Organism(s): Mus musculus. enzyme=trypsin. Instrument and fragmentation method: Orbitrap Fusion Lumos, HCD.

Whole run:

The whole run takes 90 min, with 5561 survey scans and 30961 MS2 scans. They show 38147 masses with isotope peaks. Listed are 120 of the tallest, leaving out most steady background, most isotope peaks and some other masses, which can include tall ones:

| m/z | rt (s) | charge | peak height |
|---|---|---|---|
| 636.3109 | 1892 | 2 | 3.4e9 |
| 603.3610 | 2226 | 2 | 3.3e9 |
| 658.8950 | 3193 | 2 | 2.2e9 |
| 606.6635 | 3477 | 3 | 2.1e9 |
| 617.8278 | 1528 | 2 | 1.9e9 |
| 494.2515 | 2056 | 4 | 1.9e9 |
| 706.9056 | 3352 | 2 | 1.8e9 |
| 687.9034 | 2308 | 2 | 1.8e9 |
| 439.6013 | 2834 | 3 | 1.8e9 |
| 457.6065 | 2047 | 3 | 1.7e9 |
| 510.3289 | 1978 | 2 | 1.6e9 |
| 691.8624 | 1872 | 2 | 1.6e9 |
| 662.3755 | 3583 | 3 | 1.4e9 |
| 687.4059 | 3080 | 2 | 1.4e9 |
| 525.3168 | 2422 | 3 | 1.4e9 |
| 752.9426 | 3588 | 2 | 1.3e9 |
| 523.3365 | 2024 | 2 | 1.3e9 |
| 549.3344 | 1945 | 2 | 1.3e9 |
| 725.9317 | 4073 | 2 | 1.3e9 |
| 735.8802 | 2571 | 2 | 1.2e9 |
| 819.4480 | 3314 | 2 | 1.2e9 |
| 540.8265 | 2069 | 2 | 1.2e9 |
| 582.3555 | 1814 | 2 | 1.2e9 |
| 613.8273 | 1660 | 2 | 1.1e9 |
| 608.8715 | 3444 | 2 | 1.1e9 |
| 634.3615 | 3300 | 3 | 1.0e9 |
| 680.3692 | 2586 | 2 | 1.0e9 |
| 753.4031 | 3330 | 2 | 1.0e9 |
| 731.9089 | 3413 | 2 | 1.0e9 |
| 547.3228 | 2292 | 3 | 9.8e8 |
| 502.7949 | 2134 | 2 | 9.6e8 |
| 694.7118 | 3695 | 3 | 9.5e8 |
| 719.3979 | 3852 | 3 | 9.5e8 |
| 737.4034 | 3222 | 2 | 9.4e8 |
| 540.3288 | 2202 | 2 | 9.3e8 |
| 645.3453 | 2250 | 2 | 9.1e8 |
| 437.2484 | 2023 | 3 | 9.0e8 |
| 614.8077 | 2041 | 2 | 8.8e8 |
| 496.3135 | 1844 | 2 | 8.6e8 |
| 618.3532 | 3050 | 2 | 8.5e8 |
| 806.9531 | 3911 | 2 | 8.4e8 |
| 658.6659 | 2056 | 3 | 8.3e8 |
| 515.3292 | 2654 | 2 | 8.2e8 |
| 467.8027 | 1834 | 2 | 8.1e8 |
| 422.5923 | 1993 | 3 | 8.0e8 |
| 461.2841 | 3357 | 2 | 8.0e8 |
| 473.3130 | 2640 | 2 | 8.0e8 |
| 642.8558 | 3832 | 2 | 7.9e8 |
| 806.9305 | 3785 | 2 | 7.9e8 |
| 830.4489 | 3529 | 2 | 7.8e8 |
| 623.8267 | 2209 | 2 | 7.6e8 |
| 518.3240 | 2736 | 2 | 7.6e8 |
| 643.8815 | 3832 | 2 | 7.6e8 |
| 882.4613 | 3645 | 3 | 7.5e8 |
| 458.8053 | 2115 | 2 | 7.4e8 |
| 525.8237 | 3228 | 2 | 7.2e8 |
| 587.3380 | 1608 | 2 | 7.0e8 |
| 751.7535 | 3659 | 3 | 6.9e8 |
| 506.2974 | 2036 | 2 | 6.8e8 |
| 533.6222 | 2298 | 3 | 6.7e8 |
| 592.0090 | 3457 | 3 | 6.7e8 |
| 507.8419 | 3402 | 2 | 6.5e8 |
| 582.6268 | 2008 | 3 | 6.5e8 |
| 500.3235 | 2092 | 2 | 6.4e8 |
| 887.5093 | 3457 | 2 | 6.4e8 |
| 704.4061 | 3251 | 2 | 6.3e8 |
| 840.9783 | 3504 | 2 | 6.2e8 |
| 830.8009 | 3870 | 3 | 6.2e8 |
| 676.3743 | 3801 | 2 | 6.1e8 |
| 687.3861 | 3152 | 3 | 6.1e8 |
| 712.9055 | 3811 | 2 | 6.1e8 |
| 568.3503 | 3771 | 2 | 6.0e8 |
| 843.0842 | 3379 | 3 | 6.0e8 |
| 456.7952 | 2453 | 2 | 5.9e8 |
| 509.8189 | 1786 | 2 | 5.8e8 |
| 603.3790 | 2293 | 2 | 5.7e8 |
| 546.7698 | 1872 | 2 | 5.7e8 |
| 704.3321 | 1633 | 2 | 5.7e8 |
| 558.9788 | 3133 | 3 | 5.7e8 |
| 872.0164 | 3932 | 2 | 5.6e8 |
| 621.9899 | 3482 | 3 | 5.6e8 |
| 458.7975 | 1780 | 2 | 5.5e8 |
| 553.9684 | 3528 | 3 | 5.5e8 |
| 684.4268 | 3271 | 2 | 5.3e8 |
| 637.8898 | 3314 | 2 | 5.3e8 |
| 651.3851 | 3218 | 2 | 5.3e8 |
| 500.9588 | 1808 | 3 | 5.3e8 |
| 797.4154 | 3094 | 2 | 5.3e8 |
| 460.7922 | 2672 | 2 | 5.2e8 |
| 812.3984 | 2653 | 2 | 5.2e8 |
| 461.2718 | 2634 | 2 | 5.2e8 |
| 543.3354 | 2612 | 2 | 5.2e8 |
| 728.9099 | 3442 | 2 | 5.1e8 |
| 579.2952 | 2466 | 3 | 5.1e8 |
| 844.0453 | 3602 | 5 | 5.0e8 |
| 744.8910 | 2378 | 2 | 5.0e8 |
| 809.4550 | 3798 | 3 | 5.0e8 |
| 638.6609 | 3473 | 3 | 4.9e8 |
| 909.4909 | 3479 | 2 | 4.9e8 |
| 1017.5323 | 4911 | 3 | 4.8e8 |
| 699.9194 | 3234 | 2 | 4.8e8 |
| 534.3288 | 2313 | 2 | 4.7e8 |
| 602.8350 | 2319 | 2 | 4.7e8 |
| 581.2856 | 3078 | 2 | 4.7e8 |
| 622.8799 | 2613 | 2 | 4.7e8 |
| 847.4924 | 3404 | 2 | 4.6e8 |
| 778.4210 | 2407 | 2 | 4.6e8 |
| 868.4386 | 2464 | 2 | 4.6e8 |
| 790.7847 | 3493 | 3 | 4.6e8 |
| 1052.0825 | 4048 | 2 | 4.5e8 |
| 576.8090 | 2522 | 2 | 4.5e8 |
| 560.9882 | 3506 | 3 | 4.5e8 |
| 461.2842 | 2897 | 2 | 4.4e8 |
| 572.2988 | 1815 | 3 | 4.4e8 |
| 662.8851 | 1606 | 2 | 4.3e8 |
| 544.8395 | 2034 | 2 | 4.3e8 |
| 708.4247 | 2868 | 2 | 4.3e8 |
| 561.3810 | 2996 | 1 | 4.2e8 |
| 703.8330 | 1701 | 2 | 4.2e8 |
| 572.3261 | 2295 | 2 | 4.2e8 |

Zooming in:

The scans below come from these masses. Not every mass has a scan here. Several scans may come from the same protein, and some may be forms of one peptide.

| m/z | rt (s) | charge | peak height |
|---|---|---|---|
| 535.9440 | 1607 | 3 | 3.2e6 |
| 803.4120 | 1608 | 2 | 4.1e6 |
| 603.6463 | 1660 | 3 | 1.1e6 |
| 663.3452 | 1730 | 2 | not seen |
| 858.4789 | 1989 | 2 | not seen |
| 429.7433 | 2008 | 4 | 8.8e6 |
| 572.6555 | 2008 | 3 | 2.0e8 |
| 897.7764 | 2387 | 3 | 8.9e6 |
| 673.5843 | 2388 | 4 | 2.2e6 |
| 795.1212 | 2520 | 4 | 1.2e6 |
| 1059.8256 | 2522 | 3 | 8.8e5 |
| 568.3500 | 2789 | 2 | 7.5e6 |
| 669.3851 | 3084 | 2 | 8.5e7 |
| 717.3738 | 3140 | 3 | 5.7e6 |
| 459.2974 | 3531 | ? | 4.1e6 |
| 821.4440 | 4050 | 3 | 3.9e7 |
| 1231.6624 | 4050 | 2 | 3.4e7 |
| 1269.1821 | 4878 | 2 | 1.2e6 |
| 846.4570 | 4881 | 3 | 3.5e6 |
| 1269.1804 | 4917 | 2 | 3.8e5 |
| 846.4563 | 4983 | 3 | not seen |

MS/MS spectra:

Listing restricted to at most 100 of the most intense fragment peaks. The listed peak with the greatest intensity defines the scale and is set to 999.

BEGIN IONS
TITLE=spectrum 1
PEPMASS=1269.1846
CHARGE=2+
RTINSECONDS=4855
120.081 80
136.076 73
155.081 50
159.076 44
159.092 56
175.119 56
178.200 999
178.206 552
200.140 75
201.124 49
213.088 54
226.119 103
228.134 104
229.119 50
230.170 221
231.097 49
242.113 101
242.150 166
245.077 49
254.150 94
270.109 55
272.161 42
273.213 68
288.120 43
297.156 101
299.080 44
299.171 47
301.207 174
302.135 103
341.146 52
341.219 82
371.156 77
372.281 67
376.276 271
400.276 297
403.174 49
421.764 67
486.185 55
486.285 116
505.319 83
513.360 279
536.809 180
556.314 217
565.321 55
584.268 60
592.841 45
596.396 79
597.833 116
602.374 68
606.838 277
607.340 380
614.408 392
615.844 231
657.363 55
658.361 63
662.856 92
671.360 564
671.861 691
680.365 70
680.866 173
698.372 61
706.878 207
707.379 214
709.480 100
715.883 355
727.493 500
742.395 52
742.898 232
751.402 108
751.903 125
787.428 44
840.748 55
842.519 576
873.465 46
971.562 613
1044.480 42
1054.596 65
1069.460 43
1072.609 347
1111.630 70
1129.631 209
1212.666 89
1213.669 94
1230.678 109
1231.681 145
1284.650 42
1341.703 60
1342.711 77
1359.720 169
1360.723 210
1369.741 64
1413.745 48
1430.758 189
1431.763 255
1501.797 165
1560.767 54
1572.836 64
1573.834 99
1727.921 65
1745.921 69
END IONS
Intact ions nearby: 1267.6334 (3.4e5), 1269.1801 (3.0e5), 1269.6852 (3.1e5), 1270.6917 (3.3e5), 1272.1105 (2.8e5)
Fragment assignments: b1 301.207, b2 400.276, b3 513.360, b4 614.408, b5 727.493, b6 842.519, b7 971.562, b8 1072.609, b9 1129.631, b10 1230.678, b11 1359.720, b12 1430.758, b13 1501.797, b14 1572.836, b4-H2O 596.396, b5-H2O 709.480, b8-H2O 1054.596, b9-H2O 1111.630, b10-H2O 1212.666, b11-H2O 1341.703, a1 273.213, a2 372.281, int ATV-H2O 254.150, int ETG-H2O 270.109, int ATV 272.161, int ETG 288.120, int QVA 299.171, int TEA 302.135, int VLQ 341.219, Imm-Y 136.076, intact tag 230.170, b10-H2O iso1 1213.669, b10 iso1 1231.681, b11-H2O iso1 1342.711, b11 iso1 1360.723, b12 iso1 1431.763, b14 iso1 1573.834
Best match: (tmt)-AVLTIDETGTEAAAATVLQVATY 99%
Protein: Alpha-1-antitrypsin 1-4 (Serpina1d, Q00897)

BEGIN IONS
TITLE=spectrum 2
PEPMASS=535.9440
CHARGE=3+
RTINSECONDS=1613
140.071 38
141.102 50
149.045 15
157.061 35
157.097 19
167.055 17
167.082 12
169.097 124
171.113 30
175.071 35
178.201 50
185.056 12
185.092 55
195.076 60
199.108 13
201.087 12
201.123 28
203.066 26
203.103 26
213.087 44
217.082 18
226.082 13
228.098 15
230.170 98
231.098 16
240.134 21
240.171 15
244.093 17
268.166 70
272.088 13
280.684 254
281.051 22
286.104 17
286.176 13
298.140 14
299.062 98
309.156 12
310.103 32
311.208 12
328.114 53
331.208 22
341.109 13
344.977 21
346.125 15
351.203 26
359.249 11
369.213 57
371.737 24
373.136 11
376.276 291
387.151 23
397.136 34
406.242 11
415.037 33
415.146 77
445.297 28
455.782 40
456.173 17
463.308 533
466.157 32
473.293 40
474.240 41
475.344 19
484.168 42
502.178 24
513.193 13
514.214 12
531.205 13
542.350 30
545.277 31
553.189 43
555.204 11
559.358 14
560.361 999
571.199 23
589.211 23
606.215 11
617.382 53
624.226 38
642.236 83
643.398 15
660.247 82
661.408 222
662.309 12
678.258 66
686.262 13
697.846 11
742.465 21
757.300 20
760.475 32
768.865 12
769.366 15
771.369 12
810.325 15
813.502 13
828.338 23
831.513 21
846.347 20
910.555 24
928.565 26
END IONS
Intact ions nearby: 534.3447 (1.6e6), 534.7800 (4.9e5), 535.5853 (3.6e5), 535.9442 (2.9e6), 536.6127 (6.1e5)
Fragment assignments: y1 376.276, y2 463.308, y3 560.361, y3 2+ 280.684, y4 661.408, y4 2+ 331.208, y5 760.475, y6 831.513, y7 928.565, b2 231.098, b3 346.125, b7 678.258, b9 846.347, y1-NH3 359.249, y2-H2O 445.297, y3-H2O 542.350, y4-H2O 643.398, y5-H2O 742.465, y5-H2O 2+ 371.737, y6-H2O 813.502, y7-H2O 910.555, y7-H2O 2+ 455.782, b2-H2O 213.087, b3-H2O 328.114, b4-H2O 415.146, b5-H2O 502.178, b6-H2O 589.211, b7-H2O 660.247, b8-H2O 757.300, b9-H2O 828.338, a2 203.103, int AP-CO 141.102, int SS-H2O 157.061, int PS-CO 157.097, int PS-H2O 167.082, int AP 169.097, int AV 171.113, int SS 175.071, int DS-H2O 185.056, int PS 185.092, int TP 199.108, int VT 201.123, int DS 203.066, int TD 217.082, int APA 240.134, int PAV 268.166, int PAVT 369.213, intact tag 230.170
Best match: ETDSSSAPAVTPSK(tmt) 99%
Protein: Ubiquitin carboxyl-terminal hydrolase 14 (Usp14, Q9JMA1)

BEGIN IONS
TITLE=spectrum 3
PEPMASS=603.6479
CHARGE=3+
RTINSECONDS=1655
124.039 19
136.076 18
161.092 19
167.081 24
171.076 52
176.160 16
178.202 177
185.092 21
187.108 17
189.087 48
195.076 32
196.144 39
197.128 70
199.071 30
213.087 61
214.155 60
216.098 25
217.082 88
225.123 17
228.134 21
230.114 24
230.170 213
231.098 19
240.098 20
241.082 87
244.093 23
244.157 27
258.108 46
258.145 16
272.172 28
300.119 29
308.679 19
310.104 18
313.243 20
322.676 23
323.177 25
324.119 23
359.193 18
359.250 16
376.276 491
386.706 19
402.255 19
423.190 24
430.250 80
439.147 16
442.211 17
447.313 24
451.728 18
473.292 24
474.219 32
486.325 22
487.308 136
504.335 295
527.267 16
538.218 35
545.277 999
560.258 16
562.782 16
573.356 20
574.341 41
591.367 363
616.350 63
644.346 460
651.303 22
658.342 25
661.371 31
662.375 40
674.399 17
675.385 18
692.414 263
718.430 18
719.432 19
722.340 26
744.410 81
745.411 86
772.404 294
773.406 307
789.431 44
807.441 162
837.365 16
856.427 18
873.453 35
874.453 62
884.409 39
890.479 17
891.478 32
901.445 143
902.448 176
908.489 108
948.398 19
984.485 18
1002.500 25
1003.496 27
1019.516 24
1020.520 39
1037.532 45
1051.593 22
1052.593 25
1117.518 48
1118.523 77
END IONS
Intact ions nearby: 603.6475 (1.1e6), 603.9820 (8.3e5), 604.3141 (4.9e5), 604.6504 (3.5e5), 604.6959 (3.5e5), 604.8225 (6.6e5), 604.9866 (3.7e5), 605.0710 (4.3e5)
Fragment assignments: y1 376.276, y2 504.335, y3 591.367, y4 692.414, y5 807.441, y6 908.489, y7 1037.532, b2 430.250, b3 545.277, b4 644.346, b5 772.404, b6 901.445, b7 1002.500, b8 1117.518, y1-NH3 359.250, y2-H2O 486.325, y2-NH3 487.308, y2-NH3 2+ 244.157, y3-H2O 573.356, y3-NH3 574.341, y4-H2O 674.399, y4-NH3 675.385, y5-H2O 789.431, y6-H2O 890.479, y7-H2O 1019.516, b3-H2O 527.267, b7-H2O 984.485, a2 402.255, a4 616.350, a5 744.410, a6 873.453, int TS-CO 161.092, int TS-H2O 171.076, int TS 189.087, int TD-H2O 199.071, int ET-H2O 213.087, int SQ 216.098, int TD 217.082, int VQ 228.134, int QE-CO 230.114, int ET 231.098, int QE-H2O 240.098, int QE 258.108, intact tag 230.170, b7 iso1 1003.496
Best match: (tmt)-AEDVQETDTSQK(tmt) 99%
Protein: Alpha-1-antitrypsin 1-4 (Serpina1d, Q00897) (or a close relative)

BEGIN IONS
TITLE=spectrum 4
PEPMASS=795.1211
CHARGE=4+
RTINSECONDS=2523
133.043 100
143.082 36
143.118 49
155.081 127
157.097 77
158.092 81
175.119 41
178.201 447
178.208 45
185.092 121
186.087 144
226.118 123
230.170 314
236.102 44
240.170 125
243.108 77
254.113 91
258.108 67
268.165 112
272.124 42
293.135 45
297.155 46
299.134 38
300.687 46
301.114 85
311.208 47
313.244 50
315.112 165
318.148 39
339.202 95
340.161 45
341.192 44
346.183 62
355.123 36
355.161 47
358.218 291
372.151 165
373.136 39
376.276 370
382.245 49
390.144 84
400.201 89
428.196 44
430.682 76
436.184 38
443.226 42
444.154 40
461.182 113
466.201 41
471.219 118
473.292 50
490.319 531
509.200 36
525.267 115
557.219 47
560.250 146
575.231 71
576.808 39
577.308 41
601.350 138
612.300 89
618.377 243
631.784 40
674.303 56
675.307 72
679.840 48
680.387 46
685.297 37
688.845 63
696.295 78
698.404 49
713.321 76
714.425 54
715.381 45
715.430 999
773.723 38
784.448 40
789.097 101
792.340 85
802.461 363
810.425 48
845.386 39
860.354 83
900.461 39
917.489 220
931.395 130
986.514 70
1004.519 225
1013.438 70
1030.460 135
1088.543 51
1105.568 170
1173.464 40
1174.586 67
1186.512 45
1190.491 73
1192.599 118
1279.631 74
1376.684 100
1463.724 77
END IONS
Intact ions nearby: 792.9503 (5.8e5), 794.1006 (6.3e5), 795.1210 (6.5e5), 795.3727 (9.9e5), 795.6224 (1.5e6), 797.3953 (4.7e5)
Fragment assignments: y1 376.276, y2 490.319, y3 618.377, y4 715.430, y4 2+ 358.218, y5 802.461, y6 917.489, y7 1004.519, y8 1105.568, y9 1192.599, y10 1279.631, y11 1376.684, y11 2+ 688.845, y12 1463.724, b2 186.087, b3 301.114, b4 372.151, b5 471.219, b7 713.321, b8 860.354, b9 931.395, b10 1030.460, b11 1190.491, y2-NH3 473.292, y3-NH3 601.350, y4-NH3 698.404, y5-H2O 784.448, y6-NH3 900.461, y7-H2O 986.514, y8-NH3 1088.543, y9-H2O 1174.586, y11-H2O 2+ 679.840, b4-NH3 355.123, b7-NH3 696.295, b10-NH3 1013.438, b11-NH3 1173.464, a2 158.092, a5 443.226, int AA 143.082, int PG 155.081, int SP-CO 157.097, int SP 185.092, int PQ 226.118, int NQ 243.108, int SPS-H2O 254.113, int ADA 258.108, int PGI 268.165, int SPS 272.124, int C(cam)PG 315.112, int M(ox)AV 318.148, int PGIA 339.202, int PQN 340.161, int NQM(ox) 390.144, int AVC(cam)P 428.196, int NQM(ox)A 461.182, int PGIAAD 525.267, int PSSTSD 575.231, Imm-C(cam) 133.043, intact tag 230.170
Best match: NADAVNQM(ox)AVC(cam)PGIAADSPSSTSDSPQNK(tmt) 99%
Protein: Multiple PDZ domain protein (Mpdz, Q8VBX6)

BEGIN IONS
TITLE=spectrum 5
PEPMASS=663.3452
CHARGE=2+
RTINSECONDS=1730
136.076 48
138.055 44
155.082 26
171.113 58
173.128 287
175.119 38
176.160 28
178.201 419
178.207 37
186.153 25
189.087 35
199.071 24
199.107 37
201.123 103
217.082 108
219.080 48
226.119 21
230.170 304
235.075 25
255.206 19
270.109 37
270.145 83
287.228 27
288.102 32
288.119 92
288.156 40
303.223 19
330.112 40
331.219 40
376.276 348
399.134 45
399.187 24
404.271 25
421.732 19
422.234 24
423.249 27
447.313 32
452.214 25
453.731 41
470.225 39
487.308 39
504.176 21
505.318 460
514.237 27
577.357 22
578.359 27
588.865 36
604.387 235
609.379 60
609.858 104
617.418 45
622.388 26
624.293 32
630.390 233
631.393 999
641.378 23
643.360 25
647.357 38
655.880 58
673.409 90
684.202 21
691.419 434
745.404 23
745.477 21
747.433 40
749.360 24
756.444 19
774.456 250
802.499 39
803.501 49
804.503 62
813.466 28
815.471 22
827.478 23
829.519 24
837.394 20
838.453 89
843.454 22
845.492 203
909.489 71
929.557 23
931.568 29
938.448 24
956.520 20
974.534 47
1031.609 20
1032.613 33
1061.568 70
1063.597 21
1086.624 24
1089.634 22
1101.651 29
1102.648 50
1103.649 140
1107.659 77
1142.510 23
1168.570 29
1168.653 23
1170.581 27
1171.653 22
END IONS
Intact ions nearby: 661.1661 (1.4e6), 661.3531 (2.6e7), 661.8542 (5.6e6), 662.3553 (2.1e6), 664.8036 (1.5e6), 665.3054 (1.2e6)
Fragment assignments: y1 376.276, y2 505.318, y3 604.387, y4 691.419, y5 838.453, y6 909.489, b2 201.123, b3 288.156, y2-H2O 487.308, y4-H2O 673.409, y5-CH4SO 774.456, y6-CH4SO 845.492, y7-CH4SO 974.534, y8-CH4SO 1061.568, b3-H2O 270.145, b4-H2O 399.187, b5-H2O 470.225, a2 173.128, int SEA-H2O 270.109, int SEA 288.119, intact tag 230.170
Best match: SLSEAM(ox)SVEK(tmt) 99%
Protein: Parafibromin (Cdc73, Q8JZM7)

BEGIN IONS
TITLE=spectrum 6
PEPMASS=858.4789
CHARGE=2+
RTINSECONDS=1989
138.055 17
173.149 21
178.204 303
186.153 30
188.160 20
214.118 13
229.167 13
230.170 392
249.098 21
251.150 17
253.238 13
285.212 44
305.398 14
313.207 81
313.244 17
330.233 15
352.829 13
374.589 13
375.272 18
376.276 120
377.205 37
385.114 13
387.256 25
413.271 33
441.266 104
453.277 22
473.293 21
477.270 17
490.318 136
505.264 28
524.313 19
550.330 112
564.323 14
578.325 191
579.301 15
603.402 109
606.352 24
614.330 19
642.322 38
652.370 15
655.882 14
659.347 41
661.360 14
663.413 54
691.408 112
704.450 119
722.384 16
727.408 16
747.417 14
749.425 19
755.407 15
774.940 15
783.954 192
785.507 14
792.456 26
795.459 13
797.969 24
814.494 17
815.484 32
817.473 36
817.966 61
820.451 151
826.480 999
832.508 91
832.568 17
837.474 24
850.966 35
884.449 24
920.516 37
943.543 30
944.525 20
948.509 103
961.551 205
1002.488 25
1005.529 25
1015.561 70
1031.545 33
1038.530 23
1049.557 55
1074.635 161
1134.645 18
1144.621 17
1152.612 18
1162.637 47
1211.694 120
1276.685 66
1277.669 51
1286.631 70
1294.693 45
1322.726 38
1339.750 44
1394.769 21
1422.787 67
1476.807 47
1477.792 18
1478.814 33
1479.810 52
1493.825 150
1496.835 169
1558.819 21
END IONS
Fragment assignments: y1 376.276, y2 490.318, y3 603.402, y4 704.450, y5 832.508, y6 961.551, y7 1074.635, y8 1211.694, y8 2+ 606.352, y9 1339.750, b1 377.205, b2 505.264, b3 642.322, b4 755.407, b5 884.449, y2-NH3 473.293, y5-H2O 814.494, y5-NH3 815.484, y6-H2O 943.543, y6-NH3 944.525, y9-NH3 1322.726, b2-CH4SO 441.266, b3-CH4SO 578.325, b4-CH4SO 691.408, b5-CH4SO 820.451, b6-CH4SO 948.509, b7-CH4SO 1049.557, b8-CH4SO 1162.637, b9-CH4SO 1276.685, a2 477.270, a3 614.330, a4 727.408, parent-CH4SO 2+ 826.480, intact tag 230.170
Best match: (tmt)-M(ox)QHLEQTLNK(tmt) 99%
Protein: Alpha-1-antitrypsin 1-4 (Serpina1d, Q00897) (or a close relative)

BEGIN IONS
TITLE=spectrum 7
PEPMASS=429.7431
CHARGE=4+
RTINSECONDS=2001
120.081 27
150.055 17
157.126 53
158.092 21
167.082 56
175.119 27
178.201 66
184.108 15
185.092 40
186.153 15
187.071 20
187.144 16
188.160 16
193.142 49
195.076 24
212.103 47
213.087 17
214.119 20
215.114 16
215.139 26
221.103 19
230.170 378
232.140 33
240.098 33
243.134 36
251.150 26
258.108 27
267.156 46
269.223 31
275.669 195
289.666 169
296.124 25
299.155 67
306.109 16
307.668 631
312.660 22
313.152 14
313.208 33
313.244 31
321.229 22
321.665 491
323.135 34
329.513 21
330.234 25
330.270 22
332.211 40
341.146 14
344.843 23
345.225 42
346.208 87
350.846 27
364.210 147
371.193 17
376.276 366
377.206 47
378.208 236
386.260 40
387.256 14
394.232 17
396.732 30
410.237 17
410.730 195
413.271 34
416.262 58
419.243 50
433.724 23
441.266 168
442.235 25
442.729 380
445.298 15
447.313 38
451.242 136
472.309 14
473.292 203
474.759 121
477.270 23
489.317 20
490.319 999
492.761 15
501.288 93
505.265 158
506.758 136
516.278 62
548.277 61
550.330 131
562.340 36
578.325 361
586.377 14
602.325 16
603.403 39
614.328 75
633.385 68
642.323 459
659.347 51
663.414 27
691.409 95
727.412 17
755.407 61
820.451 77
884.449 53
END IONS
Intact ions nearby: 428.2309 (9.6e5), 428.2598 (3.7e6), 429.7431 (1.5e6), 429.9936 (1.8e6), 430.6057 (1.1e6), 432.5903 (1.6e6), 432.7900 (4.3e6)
The same neutral mass as scan 6, at another charge and at about the same time. The peaks in common include scan 6's b1, b2, b3, b4, b5, y1, y2 and y3.
Fragment assignments: y1 376.276, y2 490.319, y3 603.403, b1 377.206, b2 505.265, b3 642.323, b3 2+ 321.665, b4 755.407, b4 2+ 378.208, b5 884.449, b5 2+ 442.729, b6 2+ 506.758, y2-H2O 472.309, y2-NH3 473.292, y3-NH3 586.377, b2-CH4SO 441.266, b3-CH4SO 578.325, b3-H2O 2+ 312.660, b3-NH3 2+ 313.152, b4-CH4SO 691.409, b5-CH4SO 820.451, b5-H2O 2+ 433.724, b7-H2O 2+ 548.277, a2 477.270, a3 614.328, a4 727.412, int TL-CO 187.144, int TL 215.139, int EQ-H2O 240.098, int LE 243.134, int HL 251.150, int EQ 258.108, int LEQ 371.193, intact tag 230.170
Best match: (tmt)-M(ox)QHLEQTLNK(tmt) 99%
Protein: Alpha-1-antitrypsin 1-4 (Serpina1d, Q00897) (or a close relative)

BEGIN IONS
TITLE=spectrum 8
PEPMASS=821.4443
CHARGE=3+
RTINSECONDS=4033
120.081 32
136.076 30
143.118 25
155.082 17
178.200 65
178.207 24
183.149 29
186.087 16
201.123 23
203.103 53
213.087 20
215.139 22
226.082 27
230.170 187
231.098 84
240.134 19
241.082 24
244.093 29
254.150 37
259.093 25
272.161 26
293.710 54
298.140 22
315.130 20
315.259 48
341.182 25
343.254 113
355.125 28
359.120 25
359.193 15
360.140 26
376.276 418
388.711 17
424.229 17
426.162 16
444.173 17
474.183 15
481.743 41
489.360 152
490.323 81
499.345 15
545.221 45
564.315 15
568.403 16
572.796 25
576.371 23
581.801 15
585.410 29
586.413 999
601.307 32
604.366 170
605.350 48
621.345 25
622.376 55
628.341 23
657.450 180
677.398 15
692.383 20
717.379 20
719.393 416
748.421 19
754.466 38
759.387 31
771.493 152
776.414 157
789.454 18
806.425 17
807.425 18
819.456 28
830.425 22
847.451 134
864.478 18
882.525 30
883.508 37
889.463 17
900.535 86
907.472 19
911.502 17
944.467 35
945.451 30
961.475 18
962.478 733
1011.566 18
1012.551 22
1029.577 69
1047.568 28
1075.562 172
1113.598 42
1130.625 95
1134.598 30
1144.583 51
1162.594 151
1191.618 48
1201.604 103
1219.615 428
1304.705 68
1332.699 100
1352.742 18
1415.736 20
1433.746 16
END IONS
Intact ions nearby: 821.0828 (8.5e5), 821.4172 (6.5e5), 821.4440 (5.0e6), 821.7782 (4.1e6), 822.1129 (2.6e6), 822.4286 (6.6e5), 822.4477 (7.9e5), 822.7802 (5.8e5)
Fragment assignments: y1 376.276, y2 489.360, y3 586.413, y3 2+ 293.710, y4 657.450, y5 771.493, y6 900.535, y7 1029.577, y8 1130.625, b1 343.254, b2 490.323, b3 604.366, b4 719.393, b5 776.414, b6 847.451, b7 962.478, b8 1075.562, b9 1162.594, b10 1219.615, b11 1332.699, b12 1433.746, y3-H2O 568.403, y5-NH3 754.466, y6-H2O 882.525, y6-NH3 883.508, y7-H2O 1011.566, y7-NH3 1012.551, y8-NH3 1113.598, b5-NH3 759.387, b6-NH3 830.425, b7-H2O 944.467, b7-NH3 945.451, b9-H2O 1144.583, b10-H2O 1201.604, b12-H2O 1415.736, a1 315.259, a3 576.371, a5 748.421, a6 819.456, a8 1047.568, a9 1134.598, a10 1191.618, a11 1304.705, int NA 186.087, int LS 201.123, int TE-CO 203.103, int TE-H2O 213.087, int IT 215.139, int EN-H2O 226.082, int TE 231.098, int EE-H2O 241.082, int EN 244.093, int GIT-H2O 254.150, int EE 259.093, int GIT 272.161, int ENA 315.130, int N(deam)GAD 359.120, int SGIT 359.193, int TEE 360.140, int EENA 444.173, int TEEN 474.183, Imm-F 120.081, intact tag 230.170
Best match: (tmt)-IFNN(deam)GADLSGITEENAPLK(tmt) 85%; else (tmt)-IFN(deam)NGADLSGITEENAPLK(tmt) 10%
Protein: Alpha-1-antitrypsin 1-4 (Serpina1d, Q00897) (or a close relative)

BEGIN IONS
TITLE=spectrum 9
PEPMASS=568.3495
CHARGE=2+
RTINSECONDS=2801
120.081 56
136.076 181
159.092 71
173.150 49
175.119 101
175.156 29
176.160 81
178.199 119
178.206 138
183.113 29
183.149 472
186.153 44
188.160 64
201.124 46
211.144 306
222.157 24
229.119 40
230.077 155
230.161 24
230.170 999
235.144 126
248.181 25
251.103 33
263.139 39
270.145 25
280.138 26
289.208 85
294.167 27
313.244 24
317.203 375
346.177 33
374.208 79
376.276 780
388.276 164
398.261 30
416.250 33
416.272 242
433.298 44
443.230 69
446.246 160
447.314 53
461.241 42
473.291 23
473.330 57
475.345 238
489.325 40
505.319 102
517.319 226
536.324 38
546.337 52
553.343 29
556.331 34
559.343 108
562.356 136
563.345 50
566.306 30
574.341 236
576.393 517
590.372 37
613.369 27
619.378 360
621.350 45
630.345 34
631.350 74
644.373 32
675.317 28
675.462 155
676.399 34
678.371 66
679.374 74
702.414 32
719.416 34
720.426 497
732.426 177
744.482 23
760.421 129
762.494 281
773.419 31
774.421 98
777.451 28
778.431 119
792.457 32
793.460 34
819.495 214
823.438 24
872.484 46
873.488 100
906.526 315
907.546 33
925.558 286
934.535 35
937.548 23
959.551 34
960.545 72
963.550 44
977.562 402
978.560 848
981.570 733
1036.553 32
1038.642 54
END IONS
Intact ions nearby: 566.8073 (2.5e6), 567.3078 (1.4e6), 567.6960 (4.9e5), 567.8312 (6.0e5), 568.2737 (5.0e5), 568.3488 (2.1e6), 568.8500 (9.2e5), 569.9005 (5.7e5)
Fragment assignments: y1 376.276, y2 475.345, y3 576.393, y4 675.462, y5 762.494, y6 925.558, y7 1038.642, b2 211.144, b3 374.208, b4 461.241, b7 760.421, y5-H2O 744.482, y6-H2O 907.546, b4-H2O 443.230, a2 183.149, a7 732.426, parent-H2O 2+ 559.343, Imm-Y 136.076, intact tag 230.170
Best match: PLYSVTVK(tmt) 99%
Protein: Ubiquitin carboxyl-terminal hydrolase 14 (Usp14, Q9JMA1)

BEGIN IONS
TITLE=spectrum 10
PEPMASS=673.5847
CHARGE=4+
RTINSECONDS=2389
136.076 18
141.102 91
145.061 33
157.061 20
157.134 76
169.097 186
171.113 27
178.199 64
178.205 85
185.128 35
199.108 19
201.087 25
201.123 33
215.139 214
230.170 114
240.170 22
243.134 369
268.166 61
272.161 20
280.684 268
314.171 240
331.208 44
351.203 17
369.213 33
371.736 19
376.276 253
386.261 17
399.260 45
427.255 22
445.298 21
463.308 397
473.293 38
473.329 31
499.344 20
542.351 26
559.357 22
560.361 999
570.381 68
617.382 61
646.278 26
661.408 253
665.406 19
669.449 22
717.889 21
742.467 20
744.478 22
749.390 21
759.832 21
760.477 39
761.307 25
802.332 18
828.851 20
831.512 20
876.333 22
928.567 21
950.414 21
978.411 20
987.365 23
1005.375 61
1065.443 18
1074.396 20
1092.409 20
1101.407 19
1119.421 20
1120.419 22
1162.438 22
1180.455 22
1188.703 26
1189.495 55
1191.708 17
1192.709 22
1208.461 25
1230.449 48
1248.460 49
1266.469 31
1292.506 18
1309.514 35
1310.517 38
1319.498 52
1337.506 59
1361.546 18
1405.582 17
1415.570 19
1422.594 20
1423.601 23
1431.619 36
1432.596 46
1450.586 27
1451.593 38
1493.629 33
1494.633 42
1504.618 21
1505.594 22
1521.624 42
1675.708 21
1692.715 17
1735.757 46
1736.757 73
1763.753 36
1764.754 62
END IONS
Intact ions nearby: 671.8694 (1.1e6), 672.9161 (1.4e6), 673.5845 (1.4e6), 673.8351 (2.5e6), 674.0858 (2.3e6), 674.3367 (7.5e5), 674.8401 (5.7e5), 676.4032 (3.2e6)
Compared with scan 2, the neutral mass is about 1085.50 Da heavier. The peaks in common include scan 2's y2, y3, y3 2+, y4, y4 2+, y5, y6 and y7. Moved by the same mass: scan 2's b3 to 1431.619 (b13 here), b7 to 1763.753 (b17 here).
Fragment assignments: y1 376.276, y2 463.308, y3 560.361, y3 2+ 280.684, y4 661.408, y4 2+ 331.208, y5 760.477, y6 831.512, y7 928.567, b2 243.134, b3 314.171, b4 427.255, b13 1431.619, b14 2+ 759.832, b16 1692.715, b17 1763.753, y2-H2O 445.298, y3-H2O 542.351, y5-H2O 742.467, y5-H2O 2+ 371.736, b16-NH3 1675.708, a2 215.139, a4 399.260, a17 1735.757, int AP-CO 141.102, int SG 145.061, int AI-CO 157.134, int AP 169.097, int AV 171.113, int AI 185.128, int TP 199.108, int EA 201.087, int VT 201.123, int PAV 268.166, int AVT 272.161, int PAVT 369.213, intact tag 230.170, a17 iso1 1736.757, b17 iso1 1764.754
Best match: LEAIEDDSGRETDSSSAPAVTPSK(tmt) 99%
Protein: Ubiquitin carboxyl-terminal hydrolase 14 (Usp14, Q9JMA1)

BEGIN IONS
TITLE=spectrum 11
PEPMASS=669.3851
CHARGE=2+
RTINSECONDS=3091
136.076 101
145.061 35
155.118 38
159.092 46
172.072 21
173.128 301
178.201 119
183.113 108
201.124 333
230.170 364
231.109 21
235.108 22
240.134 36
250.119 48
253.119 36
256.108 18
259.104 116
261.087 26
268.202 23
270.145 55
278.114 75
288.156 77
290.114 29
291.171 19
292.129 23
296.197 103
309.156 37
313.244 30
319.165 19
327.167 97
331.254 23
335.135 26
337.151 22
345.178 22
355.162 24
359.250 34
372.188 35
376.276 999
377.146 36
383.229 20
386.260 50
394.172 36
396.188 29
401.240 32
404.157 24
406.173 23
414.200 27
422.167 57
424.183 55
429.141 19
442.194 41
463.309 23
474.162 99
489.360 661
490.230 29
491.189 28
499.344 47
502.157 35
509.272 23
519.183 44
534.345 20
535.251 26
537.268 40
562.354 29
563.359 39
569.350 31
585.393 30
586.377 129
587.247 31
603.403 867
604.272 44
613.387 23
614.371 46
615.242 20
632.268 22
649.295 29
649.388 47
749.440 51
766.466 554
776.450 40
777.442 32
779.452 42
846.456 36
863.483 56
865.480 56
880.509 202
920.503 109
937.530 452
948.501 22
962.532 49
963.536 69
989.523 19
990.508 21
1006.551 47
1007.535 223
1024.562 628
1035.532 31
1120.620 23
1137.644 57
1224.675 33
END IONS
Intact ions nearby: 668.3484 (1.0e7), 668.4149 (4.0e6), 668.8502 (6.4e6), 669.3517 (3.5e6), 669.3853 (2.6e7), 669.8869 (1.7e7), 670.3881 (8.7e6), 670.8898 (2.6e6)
Fragment assignments: y1 376.276, y2 489.360, y3 603.403, y4 766.466, y5 880.509, y6 937.530, y7 1024.562, y8 1137.644, y9 1224.675, b2 201.124, b4 401.240, y1-NH3 359.250, y3-H2O 585.393, y3-NH3 586.377, y4-NH3 749.440, y5-NH3 863.483, y6-NH3 920.503, y7-H2O 1006.551, y7-NH3 1007.535, y8-NH3 1120.620, b2-H2O 183.113, b3-H2O 296.197, b4-H2O 383.229, a2 173.128, int SG 145.061, int GN 172.072, int NY-CO 250.119, int SGN 259.104, int SIS-H2O 270.145, int NY 278.114, int SIS 288.156, int GNY 335.135, int SISG 345.178, int ISGN 372.188, int SGNY 422.167, Imm-Y 136.076, intact tag 230.170
Best match: LSISGNYNLK(tmt) 99%
Protein: Alpha-1-antitrypsin 1-4 (Serpina1d, Q00897)

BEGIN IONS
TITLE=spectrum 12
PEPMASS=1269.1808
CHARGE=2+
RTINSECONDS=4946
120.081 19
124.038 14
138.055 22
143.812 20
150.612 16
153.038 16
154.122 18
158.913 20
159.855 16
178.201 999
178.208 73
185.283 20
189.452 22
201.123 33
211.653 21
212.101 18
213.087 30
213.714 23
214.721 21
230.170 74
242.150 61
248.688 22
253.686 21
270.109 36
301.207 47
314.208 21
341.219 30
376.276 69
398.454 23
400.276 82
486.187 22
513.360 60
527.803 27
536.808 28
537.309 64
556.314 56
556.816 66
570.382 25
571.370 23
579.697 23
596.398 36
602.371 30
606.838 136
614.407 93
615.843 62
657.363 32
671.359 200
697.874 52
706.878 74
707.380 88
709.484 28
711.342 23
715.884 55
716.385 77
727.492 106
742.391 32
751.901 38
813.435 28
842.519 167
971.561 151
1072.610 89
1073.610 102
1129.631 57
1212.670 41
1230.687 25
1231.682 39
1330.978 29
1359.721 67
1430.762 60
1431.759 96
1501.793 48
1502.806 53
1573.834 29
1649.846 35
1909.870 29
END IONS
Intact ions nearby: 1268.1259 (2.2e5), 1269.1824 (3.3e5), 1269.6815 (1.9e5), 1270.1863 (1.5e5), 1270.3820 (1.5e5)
Same precursor as scan 1, but 2 min later. The peaks in common include scan 1's b6, b7, b8, b9, b10, b11, b12 and b13.
Fragment assignments: b1 301.207, b2 400.276, b3 513.360, b4 614.407, b5 727.492, b6 842.519, b7 971.561, b8 1072.610, b9 1129.631, b10 1230.687, b11 1359.721, b12 1430.762, b13 1501.793, b4-H2O 596.398, b5-H2O 709.484, b10-H2O 1212.670, int VLT 314.208, int VLQ 341.219, intact tag 230.170, b8 iso1 1073.610, b12 iso1 1431.759, b13 iso1 1502.806
Best match: (tmt)-AVLTIDETGTEAAAATVLQVATY 99%
Protein: Alpha-1-antitrypsin 1-4 (Serpina1d, Q00897)

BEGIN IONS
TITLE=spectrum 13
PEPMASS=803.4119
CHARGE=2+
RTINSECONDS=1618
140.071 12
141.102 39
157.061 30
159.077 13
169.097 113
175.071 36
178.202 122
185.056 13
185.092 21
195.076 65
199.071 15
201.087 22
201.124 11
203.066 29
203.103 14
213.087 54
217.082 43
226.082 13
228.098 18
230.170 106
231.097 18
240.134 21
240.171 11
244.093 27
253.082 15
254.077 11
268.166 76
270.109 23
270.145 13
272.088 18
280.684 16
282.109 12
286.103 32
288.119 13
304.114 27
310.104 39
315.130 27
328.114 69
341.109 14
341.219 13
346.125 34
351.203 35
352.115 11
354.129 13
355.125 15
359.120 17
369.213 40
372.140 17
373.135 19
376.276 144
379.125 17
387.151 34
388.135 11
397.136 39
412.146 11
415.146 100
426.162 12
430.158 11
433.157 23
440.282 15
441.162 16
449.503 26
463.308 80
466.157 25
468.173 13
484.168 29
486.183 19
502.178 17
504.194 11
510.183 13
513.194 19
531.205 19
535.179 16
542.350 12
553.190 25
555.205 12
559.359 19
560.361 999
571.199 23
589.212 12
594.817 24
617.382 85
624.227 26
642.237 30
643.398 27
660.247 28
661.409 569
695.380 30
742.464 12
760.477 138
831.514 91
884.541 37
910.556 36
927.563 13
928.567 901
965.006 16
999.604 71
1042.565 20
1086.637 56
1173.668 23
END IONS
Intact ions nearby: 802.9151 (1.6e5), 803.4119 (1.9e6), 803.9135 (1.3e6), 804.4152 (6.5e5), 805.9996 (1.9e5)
The same neutral mass as scan 2, in a different charge state and at about the same time. The peaks in common include that scan's b3, y1, y2, y3, y4, y5, y6 and y7.
Fragment assignments: y1 376.276, y2 463.308, y3 560.361, y4 661.409, y5 760.477, y6 831.514, y7 928.567, y8 999.604, y9 1086.637, y10 1173.668, b2 231.097, b3 346.125, b4 433.157, y3-H2O 542.350, y4-H2O 643.398, y5-H2O 742.464, y7-H2O 910.556, b2-H2O 213.087, b3-H2O 328.114, b4-H2O 415.146, b5-H2O 502.178, b6-H2O 589.212, b7-H2O 660.247, a2 203.103, int AP-CO 141.102, int SS-H2O 157.061, int SA 159.077, int AP 169.097, int SS 175.071, int DS-H2O 185.056, int PS 185.092, int TD-H2O 199.071, int VT 201.124, int DS 203.066, int TD 217.082, int APA 240.134, int PAV 268.166, int TDS-H2O 286.103, int TDS 304.114, int PAVT 369.213, intact tag 230.170
Best match: ETDSSSAPAVTPSK(tmt) 99%
Protein: Ubiquitin carboxyl-terminal hydrolase 14 (Usp14, Q9JMA1)

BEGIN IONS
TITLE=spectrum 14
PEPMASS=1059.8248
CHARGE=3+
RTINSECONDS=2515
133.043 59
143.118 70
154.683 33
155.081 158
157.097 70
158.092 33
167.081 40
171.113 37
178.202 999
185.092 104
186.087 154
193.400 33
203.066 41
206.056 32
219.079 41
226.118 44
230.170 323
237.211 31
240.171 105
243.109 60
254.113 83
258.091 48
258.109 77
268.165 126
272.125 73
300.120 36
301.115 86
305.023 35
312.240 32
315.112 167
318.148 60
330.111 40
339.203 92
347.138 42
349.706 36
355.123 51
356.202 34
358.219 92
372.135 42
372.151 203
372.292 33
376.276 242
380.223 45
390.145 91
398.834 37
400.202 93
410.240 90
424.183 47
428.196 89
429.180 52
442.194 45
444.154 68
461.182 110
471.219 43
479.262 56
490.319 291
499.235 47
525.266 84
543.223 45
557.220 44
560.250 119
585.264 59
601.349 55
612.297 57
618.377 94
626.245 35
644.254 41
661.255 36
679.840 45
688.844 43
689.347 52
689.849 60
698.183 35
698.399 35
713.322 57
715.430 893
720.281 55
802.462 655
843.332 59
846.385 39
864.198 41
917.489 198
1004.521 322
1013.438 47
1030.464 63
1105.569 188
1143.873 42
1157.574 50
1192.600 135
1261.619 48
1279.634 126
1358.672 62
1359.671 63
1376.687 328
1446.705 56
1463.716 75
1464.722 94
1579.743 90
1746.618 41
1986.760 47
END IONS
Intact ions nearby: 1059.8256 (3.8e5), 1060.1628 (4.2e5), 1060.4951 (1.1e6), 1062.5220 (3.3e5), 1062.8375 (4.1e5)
The same neutral mass as scan 4, at another charge and at about the same time. The peaks in common include that scan's y6, y7, y8, y9, y10, y11, y11 2+ and y12.
Fragment assignments: y1 376.276, y2 490.319, y3 618.377, y4 715.430, y4 2+ 358.219, y5 802.462, y6 917.489, y7 1004.521, y8 1105.569, y9 1192.600, y10 1279.634, y11 1376.687, y11 2+ 688.844, y12 1463.716, b2 186.087, b3 301.115, b4 372.151, b5 471.219, b6 585.264, b7 713.322, b10 1030.464, y3-NH3 601.349, y4-NH3 698.399, y4-NH3 2+ 349.706, y10-H2O 1261.619, y11-H2O 1358.672, y11-NH3 1359.671, y11-H2O 2+ 679.840, b4-NH3 355.123, b8-NH3 843.332, b10-NH3 1013.438, a2 158.092, int AV-CO 143.118, int PG 155.081, int SP-CO 157.097, int SP-H2O 167.081, int AV 171.113, int SP 185.092, int DS 203.066, int M(ox)A 219.079, int PQ 226.118, int NQ 243.109, int SPS-H2O 254.113, int C(cam)P 258.091, int ADA 258.109, int PGI 268.165, int SPS 272.125, int DSP 300.120, int C(cam)PG 315.112, int M(ox)AV 318.148, int PGIA 339.203, int QM(ox)A 347.138, int NQM(ox) 390.145, int PGIAA 410.240, int AVC(cam)P 428.196, int NQM(ox)A 461.182, int PGIAAD 525.266, Imm-C(cam) 133.043, intact tag 230.170, y11 2+ iso1 689.347, y11 2+ iso2 689.849, y12 iso1 1464.722
Best match: NADAVNQM(ox)AVC(cam)PGIAADSPSSTSDSPQNK(tmt) 99%
Protein: Multiple PDZ domain protein (Mpdz, Q8VBX6)

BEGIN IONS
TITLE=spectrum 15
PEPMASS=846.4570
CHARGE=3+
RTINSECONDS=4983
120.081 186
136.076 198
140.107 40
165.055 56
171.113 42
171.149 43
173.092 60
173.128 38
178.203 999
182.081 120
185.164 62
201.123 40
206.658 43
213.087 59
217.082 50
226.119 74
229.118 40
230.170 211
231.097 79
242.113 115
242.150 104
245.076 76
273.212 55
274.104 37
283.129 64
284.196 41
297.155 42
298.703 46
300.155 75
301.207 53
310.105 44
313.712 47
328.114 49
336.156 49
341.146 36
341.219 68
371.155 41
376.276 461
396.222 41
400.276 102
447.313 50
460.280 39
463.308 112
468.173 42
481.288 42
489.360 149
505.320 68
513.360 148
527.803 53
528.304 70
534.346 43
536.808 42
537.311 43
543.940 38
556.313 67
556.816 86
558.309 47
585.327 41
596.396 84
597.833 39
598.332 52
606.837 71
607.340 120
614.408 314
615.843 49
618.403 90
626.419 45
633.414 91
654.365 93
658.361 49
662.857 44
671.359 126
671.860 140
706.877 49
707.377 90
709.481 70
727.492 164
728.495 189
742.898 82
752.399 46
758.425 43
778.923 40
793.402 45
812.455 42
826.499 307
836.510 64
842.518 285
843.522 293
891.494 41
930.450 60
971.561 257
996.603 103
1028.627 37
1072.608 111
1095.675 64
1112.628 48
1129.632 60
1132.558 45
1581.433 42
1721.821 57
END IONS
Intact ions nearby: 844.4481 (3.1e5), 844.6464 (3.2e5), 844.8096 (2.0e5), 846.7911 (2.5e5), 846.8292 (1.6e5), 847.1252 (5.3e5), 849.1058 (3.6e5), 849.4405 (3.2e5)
The same neutral mass as scan 12, in a different charge state. Shared peaks include scan 12's b2, b3, b4, b5, b6, b7, b8 and b9.
Fragment assignments: y1 182.081, y2 283.129, b1 301.207, b2 400.276, b3 513.360, b4 614.408, b5 727.492, b6 842.518, b7 971.561, b8 1072.608, b9 1129.632, y3-H2O 336.156, b4-H2O 596.396, b5-H2O 709.481, a1 273.212, int VLQ 341.219, Imm-Y 136.076, intact tag 230.170, b6 iso1 843.522
Best match: (tmt)-AVLTIDETGTEAAAATVLQVATY 99%
Protein: Alpha-1-antitrypsin 1-4 (Serpina1d, Q00897)

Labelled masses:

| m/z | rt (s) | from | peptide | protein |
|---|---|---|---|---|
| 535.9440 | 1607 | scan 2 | ETDSSSAPAVTPSK(tmt) | Usp14 |
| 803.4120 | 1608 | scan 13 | ETDSSSAPAVTPSK(tmt) | Usp14 |
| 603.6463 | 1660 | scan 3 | (tmt)-AEDVQETDTSQK(tmt) | Serpina1d (or a close relative) |
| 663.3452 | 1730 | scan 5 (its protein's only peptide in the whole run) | SLSEAM(ox)SVEK(tmt) | Cdc73 (rests on one peptide) |
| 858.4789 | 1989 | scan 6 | (tmt)-M(ox)QHLEQTLNK(tmt) | Serpina1d (or a close relative) |
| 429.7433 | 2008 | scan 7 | (tmt)-M(ox)QHLEQTLNK(tmt) | Serpina1d (or a close relative) |
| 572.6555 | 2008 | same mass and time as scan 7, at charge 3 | (tmt)-M(ox)QHLEQTLNK(tmt) | Serpina1d (or a close relative) |
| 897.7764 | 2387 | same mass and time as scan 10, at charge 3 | LEAIEDDSGRETDSSSAPAVTPSK(tmt) | Usp14 |
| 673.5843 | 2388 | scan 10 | LEAIEDDSGRETDSSSAPAVTPSK(tmt) | Usp14 |
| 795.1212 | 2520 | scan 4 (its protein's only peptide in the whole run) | NADAVNQM(ox)AVC(cam)PGIAADSPSSTSDSPQNK(tmt) | Mpdz (rests on one peptide) |
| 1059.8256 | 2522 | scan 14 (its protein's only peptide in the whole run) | NADAVNQM(ox)AVC(cam)PGIAADSPSSTSDSPQNK(tmt) | Mpdz (rests on one peptide) |
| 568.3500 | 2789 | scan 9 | PLYSVTVK(tmt) | Usp14 |
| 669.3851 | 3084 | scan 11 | LSISGNYNLK(tmt) | Serpina1d |
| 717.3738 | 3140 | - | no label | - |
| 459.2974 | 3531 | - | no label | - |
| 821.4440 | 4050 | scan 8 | (tmt)-IFNN(deam)GADLSGITEENAPLK(tmt) (site uncertain) | Serpina1d (or a close relative) |
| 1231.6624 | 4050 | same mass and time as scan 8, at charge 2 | (tmt)-IFNN(deam)GADLSGITEENAPLK(tmt) (site uncertain) | Serpina1d (or a close relative) |
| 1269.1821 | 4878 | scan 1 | (tmt)-AVLTIDETGTEAAAATVLQVATY | Serpina1d |
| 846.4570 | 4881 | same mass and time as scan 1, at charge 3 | (tmt)-AVLTIDETGTEAAAATVLQVATY | Serpina1d |
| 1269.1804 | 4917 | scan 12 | (tmt)-AVLTIDETGTEAAAATVLQVATY | Serpina1d |
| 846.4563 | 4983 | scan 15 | (tmt)-AVLTIDETGTEAAAATVLQVATY | Serpina1d |

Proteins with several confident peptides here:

- Scans 1, 3, 6, 7, 8, 11, 12 and 15: 5 peptides of Alpha-1-antitrypsin 1-4 (Serpina1d, Q00897). These scans cover residues 24-35, 278-287, 309-318, 329-347 and 355-377 of its 413 residues. 3 of the peptides could also come from a close relative.
- Scans 2, 9, 10 and 13: 3 peptides of Ubiquitin carboxyl-terminal hydrolase 14 (Usp14, Q9JMA1). These scans cover residues 2-9 and 215-238 of its 493 residues.